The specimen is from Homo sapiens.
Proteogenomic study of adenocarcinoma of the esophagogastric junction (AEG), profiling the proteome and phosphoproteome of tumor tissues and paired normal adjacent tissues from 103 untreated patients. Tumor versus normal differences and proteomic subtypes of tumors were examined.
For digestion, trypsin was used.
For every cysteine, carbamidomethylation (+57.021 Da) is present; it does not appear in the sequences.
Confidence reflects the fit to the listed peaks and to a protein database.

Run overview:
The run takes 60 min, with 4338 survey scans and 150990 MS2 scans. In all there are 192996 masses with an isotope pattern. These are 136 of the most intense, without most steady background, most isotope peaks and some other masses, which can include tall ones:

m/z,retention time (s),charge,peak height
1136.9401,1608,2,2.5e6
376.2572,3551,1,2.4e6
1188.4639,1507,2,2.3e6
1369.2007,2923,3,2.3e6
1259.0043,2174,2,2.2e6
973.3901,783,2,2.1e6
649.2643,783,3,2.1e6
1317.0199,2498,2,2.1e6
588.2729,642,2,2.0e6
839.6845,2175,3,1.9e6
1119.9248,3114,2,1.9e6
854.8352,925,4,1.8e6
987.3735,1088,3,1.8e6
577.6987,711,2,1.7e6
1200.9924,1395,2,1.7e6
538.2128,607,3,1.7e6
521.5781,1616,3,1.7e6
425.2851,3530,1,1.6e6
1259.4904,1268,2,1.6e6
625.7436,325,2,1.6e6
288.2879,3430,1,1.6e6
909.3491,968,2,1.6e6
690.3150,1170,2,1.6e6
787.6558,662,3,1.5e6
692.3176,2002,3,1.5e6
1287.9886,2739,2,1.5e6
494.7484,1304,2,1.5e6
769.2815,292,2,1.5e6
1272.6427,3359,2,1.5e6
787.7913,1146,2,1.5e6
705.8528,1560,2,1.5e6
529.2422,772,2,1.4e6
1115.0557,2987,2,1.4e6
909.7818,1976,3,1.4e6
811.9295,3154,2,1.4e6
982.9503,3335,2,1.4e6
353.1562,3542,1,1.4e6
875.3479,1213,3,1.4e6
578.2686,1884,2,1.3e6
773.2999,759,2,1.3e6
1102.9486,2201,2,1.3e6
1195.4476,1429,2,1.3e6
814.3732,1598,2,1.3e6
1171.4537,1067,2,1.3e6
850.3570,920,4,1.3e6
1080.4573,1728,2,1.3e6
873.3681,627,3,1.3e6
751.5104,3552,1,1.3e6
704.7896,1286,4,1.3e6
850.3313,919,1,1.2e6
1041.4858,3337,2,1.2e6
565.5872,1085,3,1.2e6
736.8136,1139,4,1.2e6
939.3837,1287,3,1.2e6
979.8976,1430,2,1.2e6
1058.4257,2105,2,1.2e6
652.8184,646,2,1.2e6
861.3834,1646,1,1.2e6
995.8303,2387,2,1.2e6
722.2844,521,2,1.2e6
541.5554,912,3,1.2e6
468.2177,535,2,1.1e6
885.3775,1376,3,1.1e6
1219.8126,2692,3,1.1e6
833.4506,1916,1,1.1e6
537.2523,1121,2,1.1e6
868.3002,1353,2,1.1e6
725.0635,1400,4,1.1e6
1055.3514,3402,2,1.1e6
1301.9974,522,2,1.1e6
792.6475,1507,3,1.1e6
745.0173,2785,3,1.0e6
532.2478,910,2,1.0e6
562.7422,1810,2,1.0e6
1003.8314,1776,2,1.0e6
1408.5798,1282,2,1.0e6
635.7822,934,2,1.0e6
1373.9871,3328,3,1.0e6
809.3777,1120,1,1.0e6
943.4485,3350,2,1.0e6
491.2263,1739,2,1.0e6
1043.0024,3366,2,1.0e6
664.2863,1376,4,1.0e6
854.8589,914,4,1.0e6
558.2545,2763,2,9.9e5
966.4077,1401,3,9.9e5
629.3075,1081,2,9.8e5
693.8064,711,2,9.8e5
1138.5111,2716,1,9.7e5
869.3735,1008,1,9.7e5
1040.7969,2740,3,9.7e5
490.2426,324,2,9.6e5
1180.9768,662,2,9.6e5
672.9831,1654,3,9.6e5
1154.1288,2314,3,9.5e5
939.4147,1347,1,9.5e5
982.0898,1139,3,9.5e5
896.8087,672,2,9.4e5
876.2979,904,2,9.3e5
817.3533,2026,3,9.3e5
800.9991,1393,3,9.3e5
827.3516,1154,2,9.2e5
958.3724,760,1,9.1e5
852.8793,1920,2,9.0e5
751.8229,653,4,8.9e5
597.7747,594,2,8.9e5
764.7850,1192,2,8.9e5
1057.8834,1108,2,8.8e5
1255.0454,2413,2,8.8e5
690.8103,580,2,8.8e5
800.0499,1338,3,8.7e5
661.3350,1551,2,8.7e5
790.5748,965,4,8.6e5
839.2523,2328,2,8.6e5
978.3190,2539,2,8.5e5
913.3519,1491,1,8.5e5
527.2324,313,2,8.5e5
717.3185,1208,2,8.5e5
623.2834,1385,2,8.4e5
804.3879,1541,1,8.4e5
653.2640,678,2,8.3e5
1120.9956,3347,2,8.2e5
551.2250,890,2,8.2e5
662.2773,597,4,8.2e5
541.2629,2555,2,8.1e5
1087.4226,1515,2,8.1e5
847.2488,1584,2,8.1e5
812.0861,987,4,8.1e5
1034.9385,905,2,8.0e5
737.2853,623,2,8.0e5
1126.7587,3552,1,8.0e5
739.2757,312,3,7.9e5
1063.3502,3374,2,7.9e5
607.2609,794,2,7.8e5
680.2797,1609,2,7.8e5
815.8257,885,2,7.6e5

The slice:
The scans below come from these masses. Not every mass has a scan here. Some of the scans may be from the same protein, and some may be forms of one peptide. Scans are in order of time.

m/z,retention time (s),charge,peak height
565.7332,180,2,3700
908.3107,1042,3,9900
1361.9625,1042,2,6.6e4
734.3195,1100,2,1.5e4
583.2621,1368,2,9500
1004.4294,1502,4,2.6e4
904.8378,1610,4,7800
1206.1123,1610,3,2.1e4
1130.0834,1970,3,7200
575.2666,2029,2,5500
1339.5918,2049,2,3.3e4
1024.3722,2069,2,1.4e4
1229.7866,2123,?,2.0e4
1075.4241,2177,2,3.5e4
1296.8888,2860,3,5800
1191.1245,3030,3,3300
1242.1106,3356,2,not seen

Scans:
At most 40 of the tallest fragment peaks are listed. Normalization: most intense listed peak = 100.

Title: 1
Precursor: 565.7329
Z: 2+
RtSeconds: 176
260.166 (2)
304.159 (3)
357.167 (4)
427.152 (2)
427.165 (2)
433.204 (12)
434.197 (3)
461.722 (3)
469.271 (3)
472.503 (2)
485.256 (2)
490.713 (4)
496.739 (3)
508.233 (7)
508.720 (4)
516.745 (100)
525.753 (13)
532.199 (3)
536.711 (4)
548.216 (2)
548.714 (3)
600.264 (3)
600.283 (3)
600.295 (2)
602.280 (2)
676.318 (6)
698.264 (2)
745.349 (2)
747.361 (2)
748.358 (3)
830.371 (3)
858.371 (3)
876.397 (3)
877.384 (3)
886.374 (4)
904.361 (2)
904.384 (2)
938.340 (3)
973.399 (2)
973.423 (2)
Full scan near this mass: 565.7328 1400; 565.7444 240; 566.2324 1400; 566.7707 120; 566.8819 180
Interpretation: RMS(+79.97)KDEER - 99%
Marked peaks: y2 (304.159), b3-H3PO4 (357.167), a3 (427.152), y3 (433.204), b4-H3PO4 (485.256), prec-H3PO4(2+) (516.745), b5-H3PO4 (600.295), y5 (676.318), b5 (698.264), y6-H3PO4 (745.349), b7-H3PO4 (858.371), y7-H3PO4 (876.397), b7-H2O (938.340)

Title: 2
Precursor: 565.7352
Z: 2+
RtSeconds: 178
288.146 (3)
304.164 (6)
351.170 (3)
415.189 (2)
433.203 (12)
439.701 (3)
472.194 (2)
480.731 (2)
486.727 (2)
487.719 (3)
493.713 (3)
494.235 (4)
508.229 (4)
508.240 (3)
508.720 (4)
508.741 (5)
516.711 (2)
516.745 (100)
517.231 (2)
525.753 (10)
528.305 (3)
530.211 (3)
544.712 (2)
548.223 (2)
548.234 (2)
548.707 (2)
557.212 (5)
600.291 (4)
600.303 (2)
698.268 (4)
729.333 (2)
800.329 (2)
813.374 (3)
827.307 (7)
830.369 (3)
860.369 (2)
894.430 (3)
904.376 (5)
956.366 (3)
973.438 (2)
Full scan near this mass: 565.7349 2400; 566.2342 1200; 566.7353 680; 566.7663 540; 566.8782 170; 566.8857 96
The same precursor as scan 1 and at about the same time. The peaks in common include that scan's b5, y2 and y3.
Interpretation: RMS(+79.97)KDEER - 99%
Marked peaks: b2 (288.146), y2 (304.164), y3-H2O (415.189), y3 (433.203), prec-H3PO4(2+) (516.745), y4-H2O (530.211), y4 (548.234), b5-H3PO4 (600.291), b5 (698.268), b6-H3PO4 (729.333), b6 (827.307), b7 (956.366)

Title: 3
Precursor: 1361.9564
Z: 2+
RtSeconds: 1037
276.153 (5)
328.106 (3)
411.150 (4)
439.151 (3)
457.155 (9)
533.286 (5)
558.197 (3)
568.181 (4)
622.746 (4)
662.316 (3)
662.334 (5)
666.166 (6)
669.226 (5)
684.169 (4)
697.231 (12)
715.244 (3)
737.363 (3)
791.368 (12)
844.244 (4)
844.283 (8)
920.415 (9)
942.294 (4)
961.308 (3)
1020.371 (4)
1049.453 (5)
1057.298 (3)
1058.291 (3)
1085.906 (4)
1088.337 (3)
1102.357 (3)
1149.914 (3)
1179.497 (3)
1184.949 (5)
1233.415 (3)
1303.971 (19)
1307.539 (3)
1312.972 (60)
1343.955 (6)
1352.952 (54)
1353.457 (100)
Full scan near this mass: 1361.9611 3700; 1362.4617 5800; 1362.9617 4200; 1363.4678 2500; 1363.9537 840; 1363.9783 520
Interpretation: EES(+79.97)EEEEDEDDEEEEEEEKEK - 99%
Marked peaks: y2 (276.153), b3-H3PO4 (328.106), b4-H3PO4 (457.155), y4 (533.286), y5 (662.334), b5-H2O (666.166), b5 (684.169), b6-H3PO4 (715.244), y6 (791.368), b7-H3PO4 (844.283), y7 (920.415), y16(2+) (1020.371), y8 (1049.453), b9-H3PO4 (1088.337), y10 (1307.539), prec-H3PO4(2+) (1312.972), prec-H2O(2+) (1352.952), prec-NH3(2+) (1353.457)

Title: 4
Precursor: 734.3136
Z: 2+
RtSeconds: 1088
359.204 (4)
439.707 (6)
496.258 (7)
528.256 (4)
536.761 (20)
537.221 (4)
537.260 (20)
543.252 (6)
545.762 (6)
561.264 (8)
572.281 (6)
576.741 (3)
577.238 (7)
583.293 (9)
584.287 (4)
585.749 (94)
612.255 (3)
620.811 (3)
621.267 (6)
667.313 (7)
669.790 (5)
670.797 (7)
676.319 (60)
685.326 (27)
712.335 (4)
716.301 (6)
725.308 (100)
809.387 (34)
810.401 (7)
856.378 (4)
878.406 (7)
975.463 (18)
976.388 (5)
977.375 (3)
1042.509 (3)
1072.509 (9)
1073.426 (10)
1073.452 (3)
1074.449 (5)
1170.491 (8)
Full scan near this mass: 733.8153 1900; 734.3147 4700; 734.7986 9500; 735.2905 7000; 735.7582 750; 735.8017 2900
Interpretation: EPAPPS(+79.97)PESHSPR - 99%
Marked peaks: y3 (359.204), y8-H3PO4(2+) (439.707), y4 (496.258), y10-H3PO4(2+) (536.761), y9(2+) (537.221), y10-H3PO4(2+)+i (537.260), b6-H3PO4 (561.264), y11-H3PO4(2+) (572.281), y10-H2O(2+) (576.741), y10-NH3(2+) (577.238), y5 (583.293), y10(2+) (585.749), y11-H2O(2+) (612.255), y12-H3PO4(2+) (620.811), y11(2+) (621.267), y12(2+) (669.790), prec-H3PO4(2+) (685.326), y6 (712.335), prec-H2O(2+) (725.308), y7 (809.387), y8-H3PO4 (878.406), y9-H3PO4 (975.463), y8 (976.388), y10-H3PO4 (1072.509), y9 (1073.452), y10 (1170.491)

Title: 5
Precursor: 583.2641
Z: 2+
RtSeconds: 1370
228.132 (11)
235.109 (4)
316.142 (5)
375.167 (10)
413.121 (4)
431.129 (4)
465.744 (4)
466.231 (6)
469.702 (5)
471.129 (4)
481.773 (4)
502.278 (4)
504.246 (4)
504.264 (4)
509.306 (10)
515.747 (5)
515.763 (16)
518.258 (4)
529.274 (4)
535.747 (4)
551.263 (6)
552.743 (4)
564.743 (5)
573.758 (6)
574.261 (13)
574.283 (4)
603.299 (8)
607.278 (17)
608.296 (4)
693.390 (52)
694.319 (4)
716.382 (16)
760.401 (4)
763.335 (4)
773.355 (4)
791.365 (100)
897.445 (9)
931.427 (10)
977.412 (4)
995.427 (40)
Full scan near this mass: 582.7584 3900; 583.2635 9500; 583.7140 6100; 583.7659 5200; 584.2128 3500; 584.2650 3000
Interpretation: AVGM(+15.99)PSPVS(+79.97)PK - 99%
Marked peaks: b3 (228.132), b4 (375.167), y8(2+) (469.702), y5-H3PO4 (509.306), prec-CH4SO(2+) (551.263), prec-H2O(2+) (574.261), y5 (607.278), y7-H3PO4 (693.390), y6 (694.319), y7-H2O (773.355), y7 (791.365), y9-H3PO4 (897.445), y9-CH4SO (931.427), y9-H2O (977.412), y9 (995.427)

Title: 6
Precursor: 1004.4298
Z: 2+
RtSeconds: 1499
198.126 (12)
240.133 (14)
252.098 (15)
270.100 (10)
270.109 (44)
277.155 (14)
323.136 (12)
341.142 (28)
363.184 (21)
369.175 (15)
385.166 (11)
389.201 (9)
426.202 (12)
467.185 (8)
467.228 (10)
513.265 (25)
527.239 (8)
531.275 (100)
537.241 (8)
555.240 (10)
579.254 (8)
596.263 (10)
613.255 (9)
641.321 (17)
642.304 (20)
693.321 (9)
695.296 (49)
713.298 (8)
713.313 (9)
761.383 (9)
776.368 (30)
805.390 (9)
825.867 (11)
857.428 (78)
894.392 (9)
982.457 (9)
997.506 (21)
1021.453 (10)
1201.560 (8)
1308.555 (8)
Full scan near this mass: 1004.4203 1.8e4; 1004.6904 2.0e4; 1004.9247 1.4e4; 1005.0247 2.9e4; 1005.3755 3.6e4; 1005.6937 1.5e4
Interpretation: (+42.01)-SASAPAAEGEGT(+79.97)PTQPASEK - 85%
Marked peaks: internal APA (240.133), b3-H2O (270.109), b4-H2O (341.142), y3 (363.184), internal PAAE (369.175), internal PAAEG (426.202), y5-H2O (513.265), b6 (527.239), y5 (531.275), internal PAAEGE (555.240), y6-H2O (641.321), y6-NH3 (642.304), y16-H3PO4(2+) (776.368), y8 (857.428), y10-H3PO4 (997.506)

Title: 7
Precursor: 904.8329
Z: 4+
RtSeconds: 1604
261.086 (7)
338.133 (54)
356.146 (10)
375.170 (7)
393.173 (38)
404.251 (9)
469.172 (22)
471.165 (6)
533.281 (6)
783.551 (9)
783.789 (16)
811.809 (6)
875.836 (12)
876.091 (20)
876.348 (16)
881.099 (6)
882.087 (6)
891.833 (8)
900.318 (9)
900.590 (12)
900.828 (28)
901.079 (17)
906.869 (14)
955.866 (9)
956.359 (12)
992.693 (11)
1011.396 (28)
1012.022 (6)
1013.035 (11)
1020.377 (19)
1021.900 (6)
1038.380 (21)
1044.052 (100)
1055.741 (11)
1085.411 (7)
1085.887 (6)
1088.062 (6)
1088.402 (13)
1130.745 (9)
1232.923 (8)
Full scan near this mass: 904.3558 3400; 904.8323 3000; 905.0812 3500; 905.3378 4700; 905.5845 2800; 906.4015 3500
Interpretation: EPEMPGPREES(+79.97)EEEEDEDDEEEEEEEKEK - 90%
Marked peaks: b3-H2O (338.133), b3 (356.146), y3 (404.251), b4-H2O (469.172), prec-NH3(4+) (900.590), y15(2+) (955.866), y23(3+) (992.693), y16(2+) (1020.377), y25(3+) (1044.052), y27(3+) (1130.745), y19(2+) (1232.923)

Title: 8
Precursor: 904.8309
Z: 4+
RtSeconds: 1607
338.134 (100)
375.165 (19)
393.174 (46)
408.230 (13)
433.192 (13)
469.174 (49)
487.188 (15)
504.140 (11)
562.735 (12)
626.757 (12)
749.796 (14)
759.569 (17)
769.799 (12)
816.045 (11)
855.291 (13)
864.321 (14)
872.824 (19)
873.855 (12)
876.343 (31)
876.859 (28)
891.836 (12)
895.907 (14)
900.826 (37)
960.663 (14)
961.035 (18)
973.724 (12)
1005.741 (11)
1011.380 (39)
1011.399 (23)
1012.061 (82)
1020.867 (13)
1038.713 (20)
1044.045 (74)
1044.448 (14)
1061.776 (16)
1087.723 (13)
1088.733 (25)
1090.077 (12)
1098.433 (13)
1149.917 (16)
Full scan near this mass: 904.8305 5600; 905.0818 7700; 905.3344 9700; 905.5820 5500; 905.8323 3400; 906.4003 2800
Interpretation: EPEMPGPREES(+79.97)EEEEDEDDEEEEEEEKEK - 60%
Marked peaks: b3-H2O (338.134), b4-H2O (469.174), b4 (487.188), y16-H2O(2+) (1011.380), y25(3+) (1044.045), y26(3+) (1087.723)

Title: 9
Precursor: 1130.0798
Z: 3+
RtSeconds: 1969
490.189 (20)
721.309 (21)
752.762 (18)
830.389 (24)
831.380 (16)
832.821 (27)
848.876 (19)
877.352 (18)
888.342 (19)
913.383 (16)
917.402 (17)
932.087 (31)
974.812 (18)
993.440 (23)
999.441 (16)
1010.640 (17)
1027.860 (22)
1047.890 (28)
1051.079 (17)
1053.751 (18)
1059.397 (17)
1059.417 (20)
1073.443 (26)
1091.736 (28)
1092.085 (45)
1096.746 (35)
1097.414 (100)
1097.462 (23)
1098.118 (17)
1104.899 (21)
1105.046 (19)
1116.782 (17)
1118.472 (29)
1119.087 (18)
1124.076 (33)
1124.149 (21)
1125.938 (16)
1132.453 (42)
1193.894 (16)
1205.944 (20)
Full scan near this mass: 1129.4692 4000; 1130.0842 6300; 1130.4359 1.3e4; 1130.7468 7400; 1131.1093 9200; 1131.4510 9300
Interpretation: unidentified

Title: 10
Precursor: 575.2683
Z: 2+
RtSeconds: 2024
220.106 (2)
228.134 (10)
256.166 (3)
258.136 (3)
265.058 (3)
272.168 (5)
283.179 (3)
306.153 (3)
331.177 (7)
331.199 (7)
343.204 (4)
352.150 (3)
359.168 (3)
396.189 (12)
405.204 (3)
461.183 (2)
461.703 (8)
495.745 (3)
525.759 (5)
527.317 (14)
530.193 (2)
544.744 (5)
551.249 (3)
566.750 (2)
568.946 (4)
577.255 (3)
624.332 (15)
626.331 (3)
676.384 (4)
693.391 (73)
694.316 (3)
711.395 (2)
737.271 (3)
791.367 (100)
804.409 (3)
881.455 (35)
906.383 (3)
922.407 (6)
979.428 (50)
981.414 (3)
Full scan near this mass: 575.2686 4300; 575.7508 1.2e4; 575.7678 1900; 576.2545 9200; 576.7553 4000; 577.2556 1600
Relative to scan 5, this peptide measures about 15.99 Da lighter. The peaks in common include scan 5's b3, y6 and y7. Moved by the same mass, divided by the ion's charge: that scan's b4 to 359.168, y8(2+) to 461.703, y9 to 979.428.
Interpretation: AVGMPS(+79.97)PVSPK - 99%
Marked peaks: b3 (228.134), internal PS(+79.97) (265.058), a4 (331.177), y3 (331.199), b4 (359.168), y7(2+) (396.189), y8(2+) (461.703), y5 (527.317), prec-NH3(2+) (566.750), y7-H3PO4 (693.391), y6 (694.316), y7 (791.367), y9-H3PO4 (881.455), b9 (906.383), y8 (922.407), y9 (979.428)

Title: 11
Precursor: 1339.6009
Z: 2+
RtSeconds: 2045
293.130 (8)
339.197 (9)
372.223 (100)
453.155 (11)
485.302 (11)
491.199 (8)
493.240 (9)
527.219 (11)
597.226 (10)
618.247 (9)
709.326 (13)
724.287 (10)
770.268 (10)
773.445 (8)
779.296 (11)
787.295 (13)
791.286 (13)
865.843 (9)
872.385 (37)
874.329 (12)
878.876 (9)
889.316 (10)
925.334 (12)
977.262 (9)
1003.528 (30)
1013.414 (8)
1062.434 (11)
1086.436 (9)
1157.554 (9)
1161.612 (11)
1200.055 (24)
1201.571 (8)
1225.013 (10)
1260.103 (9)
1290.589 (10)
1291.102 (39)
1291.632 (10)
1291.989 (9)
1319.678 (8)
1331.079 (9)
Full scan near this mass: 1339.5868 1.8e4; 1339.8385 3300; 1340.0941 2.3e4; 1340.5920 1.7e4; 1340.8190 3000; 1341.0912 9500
Interpretation: LS(+79.97)PGNSGNYSSGASSASASGSSVTIPQK - 60%; else LSPGNS(+79.97)GNYSSGASSASASGSSVTIPQK - 20%
The peaks do not settle the modification site.
Marked peaks (best match): y3 (372.223), y4 (485.302), internal PGNSGN (527.219), b8-H3PO4 (709.326), b9-H3PO4 (872.385), y10 (1003.528), y12 (1161.612), prec-H3PO4(2+) (1290.589), y14 (1319.678), prec-NH3(2+) (1331.079)

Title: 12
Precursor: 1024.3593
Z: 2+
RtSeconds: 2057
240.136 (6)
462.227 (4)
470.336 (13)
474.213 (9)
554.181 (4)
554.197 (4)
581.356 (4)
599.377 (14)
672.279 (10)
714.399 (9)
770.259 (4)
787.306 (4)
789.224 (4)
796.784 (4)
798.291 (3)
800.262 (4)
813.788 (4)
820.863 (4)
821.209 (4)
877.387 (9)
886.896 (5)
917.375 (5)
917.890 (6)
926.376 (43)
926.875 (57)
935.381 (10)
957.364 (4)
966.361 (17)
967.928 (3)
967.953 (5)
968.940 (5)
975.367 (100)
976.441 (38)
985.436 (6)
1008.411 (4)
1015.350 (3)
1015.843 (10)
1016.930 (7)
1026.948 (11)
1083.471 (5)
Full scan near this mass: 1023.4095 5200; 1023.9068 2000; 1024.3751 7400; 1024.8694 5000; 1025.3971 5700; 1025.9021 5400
Interpretation: KESES(+79.97)EDS(+79.97)S(+79.97)DDEPLIK - 40%; else KES(+79.97)ESEDS(+79.97)S(+79.97)DDEPLIK - 40%
The peaks do not settle the modification site.
Marked peaks (best match): b2-H2O (240.136), y4 (470.336), b4 (474.213), y5-H2O (581.356), y5 (599.377), b6-H3PO4 (672.279), y6 (714.399), b6 (770.259), b7-H3PO4 (787.306), b13-H3PO4(2+) (789.224), prec-H3PO4(2+) (975.367), prec-H2O(2+) (1015.350), prec-NH3(2+) (1015.843)

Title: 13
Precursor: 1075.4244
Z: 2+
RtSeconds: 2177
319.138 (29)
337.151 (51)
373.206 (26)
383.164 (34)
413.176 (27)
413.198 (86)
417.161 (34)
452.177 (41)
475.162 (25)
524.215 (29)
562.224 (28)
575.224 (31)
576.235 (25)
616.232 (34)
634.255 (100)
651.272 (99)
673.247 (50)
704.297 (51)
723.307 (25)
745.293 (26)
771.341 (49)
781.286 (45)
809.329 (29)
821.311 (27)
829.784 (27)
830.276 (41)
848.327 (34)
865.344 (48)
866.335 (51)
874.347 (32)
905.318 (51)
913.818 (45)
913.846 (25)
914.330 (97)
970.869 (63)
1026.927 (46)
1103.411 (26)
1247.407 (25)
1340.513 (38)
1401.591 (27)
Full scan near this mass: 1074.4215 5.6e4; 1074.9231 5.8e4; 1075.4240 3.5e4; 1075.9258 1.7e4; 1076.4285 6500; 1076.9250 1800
Interpretation: T(+79.97)KCPEILSDESSSDEDEK as its M+1 isotope - 35%
Marked peaks: b6 (809.329), y12 (1340.513)

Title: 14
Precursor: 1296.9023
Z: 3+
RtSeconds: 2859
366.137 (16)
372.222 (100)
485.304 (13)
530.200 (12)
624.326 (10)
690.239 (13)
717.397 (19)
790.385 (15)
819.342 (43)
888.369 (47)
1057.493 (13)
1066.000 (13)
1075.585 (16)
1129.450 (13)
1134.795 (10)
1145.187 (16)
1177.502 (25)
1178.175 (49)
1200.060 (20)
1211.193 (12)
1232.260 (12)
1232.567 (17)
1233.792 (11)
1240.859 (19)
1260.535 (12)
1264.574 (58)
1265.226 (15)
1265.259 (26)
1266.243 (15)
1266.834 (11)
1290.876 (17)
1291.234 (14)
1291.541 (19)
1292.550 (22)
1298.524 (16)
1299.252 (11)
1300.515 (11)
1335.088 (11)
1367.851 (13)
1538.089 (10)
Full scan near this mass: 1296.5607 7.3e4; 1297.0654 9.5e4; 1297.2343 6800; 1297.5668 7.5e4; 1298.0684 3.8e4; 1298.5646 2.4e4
Interpretation: AVGMPS(+79.97)PVSPKLS(+79.97)PGNSGNYSSGASSASASGSS(+79.97)VTIPQK - 10%; else AVGMPS(+79.97)PVSPKLS(+79.97)PGNSGNYSSGASSASASGS(+79.97)SVTIPQK - 10%; else AVGMPS(+79.97)PVS(+79.97)PKLSPGNSGNYSSGASSASASGSS(+79.97)VTIPQK - 5%; else AVGMPS(+79.97)PVSPKLS(+79.97)PGNSGNYSSGASSASAS(+79.97)GSSVTIPQK - 5%
The peaks do not settle the modification site.
Marked peaks (best match): y3 (372.222), y4 (485.304), b8 (819.342), b9-H2O (888.369), b22-NH3(2+) (1129.450), prec-H2O(3+) (1290.876), prec-NH3(3+) (1291.234)

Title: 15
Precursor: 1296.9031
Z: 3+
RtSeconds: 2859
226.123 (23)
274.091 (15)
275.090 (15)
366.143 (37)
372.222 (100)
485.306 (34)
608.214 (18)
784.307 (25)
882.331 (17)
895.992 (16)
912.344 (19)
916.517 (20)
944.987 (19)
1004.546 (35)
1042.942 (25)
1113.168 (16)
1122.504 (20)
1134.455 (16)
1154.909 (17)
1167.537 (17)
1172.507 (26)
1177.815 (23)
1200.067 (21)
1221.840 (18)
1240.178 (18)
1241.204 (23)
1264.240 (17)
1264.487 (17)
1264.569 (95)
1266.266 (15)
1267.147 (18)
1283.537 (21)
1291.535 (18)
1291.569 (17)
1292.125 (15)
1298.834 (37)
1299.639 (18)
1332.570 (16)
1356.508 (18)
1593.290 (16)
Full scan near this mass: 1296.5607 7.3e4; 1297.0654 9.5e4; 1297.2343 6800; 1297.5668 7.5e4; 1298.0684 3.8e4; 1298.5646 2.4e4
Interpretation: no reliable match

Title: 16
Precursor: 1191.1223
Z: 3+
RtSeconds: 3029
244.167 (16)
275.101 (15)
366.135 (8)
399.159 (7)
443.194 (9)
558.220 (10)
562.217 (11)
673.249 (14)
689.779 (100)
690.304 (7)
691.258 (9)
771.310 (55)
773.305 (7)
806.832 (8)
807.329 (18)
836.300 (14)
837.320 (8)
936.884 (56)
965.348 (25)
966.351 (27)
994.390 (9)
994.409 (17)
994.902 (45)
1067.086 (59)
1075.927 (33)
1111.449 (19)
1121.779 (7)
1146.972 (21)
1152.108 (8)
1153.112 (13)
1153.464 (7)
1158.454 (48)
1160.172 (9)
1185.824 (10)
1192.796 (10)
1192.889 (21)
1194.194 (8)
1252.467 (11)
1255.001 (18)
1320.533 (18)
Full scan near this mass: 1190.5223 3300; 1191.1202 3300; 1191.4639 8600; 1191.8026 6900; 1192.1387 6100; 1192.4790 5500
Interpretation: (+42.01)-S(+79.97)YPADDYESEAAYDPYAYPSDYDM(+15.99)HTGDPK - 99%
Marked peaks: y2 (244.167), b2-H3PO4 (275.101), b4-H3PO4 (443.194), b5-H3PO4 (558.220), b6-H3PO4 (673.249), y12(2+) (689.779), internal PADDYE (691.258), y13(2+) (771.310), y14(2+) (806.832), b7-H3PO4 (836.300), y16(2+) (936.884), b8-H3PO4 (965.348), b8-H3PO4+i (966.351), y17(2+) (994.409), y28(3+) (1067.086), y18(2+) (1075.927), y19(2+) (1111.449), y20(2+) (1146.972), prec-H3PO4(3+) (1158.454), b11-H3PO4 (1252.467), y22(2+) (1255.001)

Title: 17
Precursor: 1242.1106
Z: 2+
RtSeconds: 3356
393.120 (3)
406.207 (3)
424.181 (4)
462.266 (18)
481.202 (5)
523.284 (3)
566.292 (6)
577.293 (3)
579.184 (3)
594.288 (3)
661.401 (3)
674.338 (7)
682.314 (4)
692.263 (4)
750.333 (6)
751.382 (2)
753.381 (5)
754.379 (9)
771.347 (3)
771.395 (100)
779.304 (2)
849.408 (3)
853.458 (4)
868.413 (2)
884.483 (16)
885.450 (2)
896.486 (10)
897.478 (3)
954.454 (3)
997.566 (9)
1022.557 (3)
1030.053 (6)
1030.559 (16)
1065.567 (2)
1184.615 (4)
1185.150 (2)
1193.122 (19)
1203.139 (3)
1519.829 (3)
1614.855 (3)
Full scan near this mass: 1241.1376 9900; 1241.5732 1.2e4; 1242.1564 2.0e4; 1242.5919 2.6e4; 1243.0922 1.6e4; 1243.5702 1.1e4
Interpretation: (+42.01)-GSAS(+79.97)PGLSSVSPSHLLLPPDTVSR - 75%; else (+42.01)-GS(+79.97)ASPGLSSVSPSHLLLPPDTVSR - 20%
The peaks do not settle the modification site.
Marked peaks (best match): internal AS(+79.97)PG (393.120), b5-H3PO4 (424.181), y4 (462.266), b6-H3PO4 (481.202), y5 (577.293), b6 (579.184), b7-H3PO4 (594.288), internal PSHLLL (661.401), y6 (674.338), b7 (692.263), b16-H3PO4(2+) (751.382), y7-H2O (753.381), y7-NH3 (754.379), y7 (771.395), b8 (779.304), y8 (884.483), y17(2+) (896.486), b11-H3PO4 (954.454), y9 (997.566), y20(2+) (1030.053), prec-H3PO4(2+) (1193.122), b17-H3PO4 (1614.855)

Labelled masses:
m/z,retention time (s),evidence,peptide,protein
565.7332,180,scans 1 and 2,RMS(+79.97)KDEER,NFIC (or a close relative)
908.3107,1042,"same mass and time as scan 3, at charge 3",EES(+79.97)EEEEDEDDEEEEEEEKEK,DEK
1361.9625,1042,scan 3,EES(+79.97)EEEEDEDDEEEEEEEKEK,DEK
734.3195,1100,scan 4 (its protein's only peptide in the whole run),EPAPPS(+79.97)PESHSPR,ACBD4 (rests on one peptide)
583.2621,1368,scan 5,AVGM(+15.99)PSPVS(+79.97)PK,AFF4
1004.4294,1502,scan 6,(+42.01)-SASAPAAEGEGT(+79.97)PTQPASEK,DEK
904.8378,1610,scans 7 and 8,EPEMPGPREES(+79.97)EEEEDEDDEEEEEEEKEK,DEK
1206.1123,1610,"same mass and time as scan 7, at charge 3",EPEMPGPREES(+79.97)EEEEDEDDEEEEEEEKEK,DEK
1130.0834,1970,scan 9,unassigned,-
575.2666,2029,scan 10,AVGMPS(+79.97)PVSPK,AFF4
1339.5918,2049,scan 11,LS(+79.97)PGNSGNYSSGASSASASGSSVTIPQK (uncertain),"AFF4, if the peptide is right"
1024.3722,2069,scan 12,KESES(+79.97)EDS(+79.97)S(+79.97)DDEPLIK (only a guess),"DEK, if the peptide is right"
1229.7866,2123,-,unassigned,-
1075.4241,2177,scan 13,T(+79.97)KCPEILSDESSSDEDEK as its M+1 isotope (only a guess),"DEK, if the peptide is right"
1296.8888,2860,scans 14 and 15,AVGMPS(+79.97)PVSPKLS(+79.97)PGNSGNYSSGASSASASGSS(+79.97)VTIPQK (only a guess),"AFF4, if the peptide is right"
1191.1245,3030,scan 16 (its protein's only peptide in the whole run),(+42.01)-S(+79.97)YPADDYESEAAYDPYAYPSDYDM(+15.99)HTGDPK,EIF3L (rests on one peptide)
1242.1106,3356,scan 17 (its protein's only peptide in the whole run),(+42.01)-GSAS(+79.97)PGLSSVSPSHLLLPPDTVSR (site uncertain),SPDEF (rests on one peptide)

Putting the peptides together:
- Scans 3, 6 and 7: 3 peptides of Protein DEK (DEK, P35659). These scans cover residues 2-50 of its 375 residues. Scans 8, 12 and 13 may belong here too.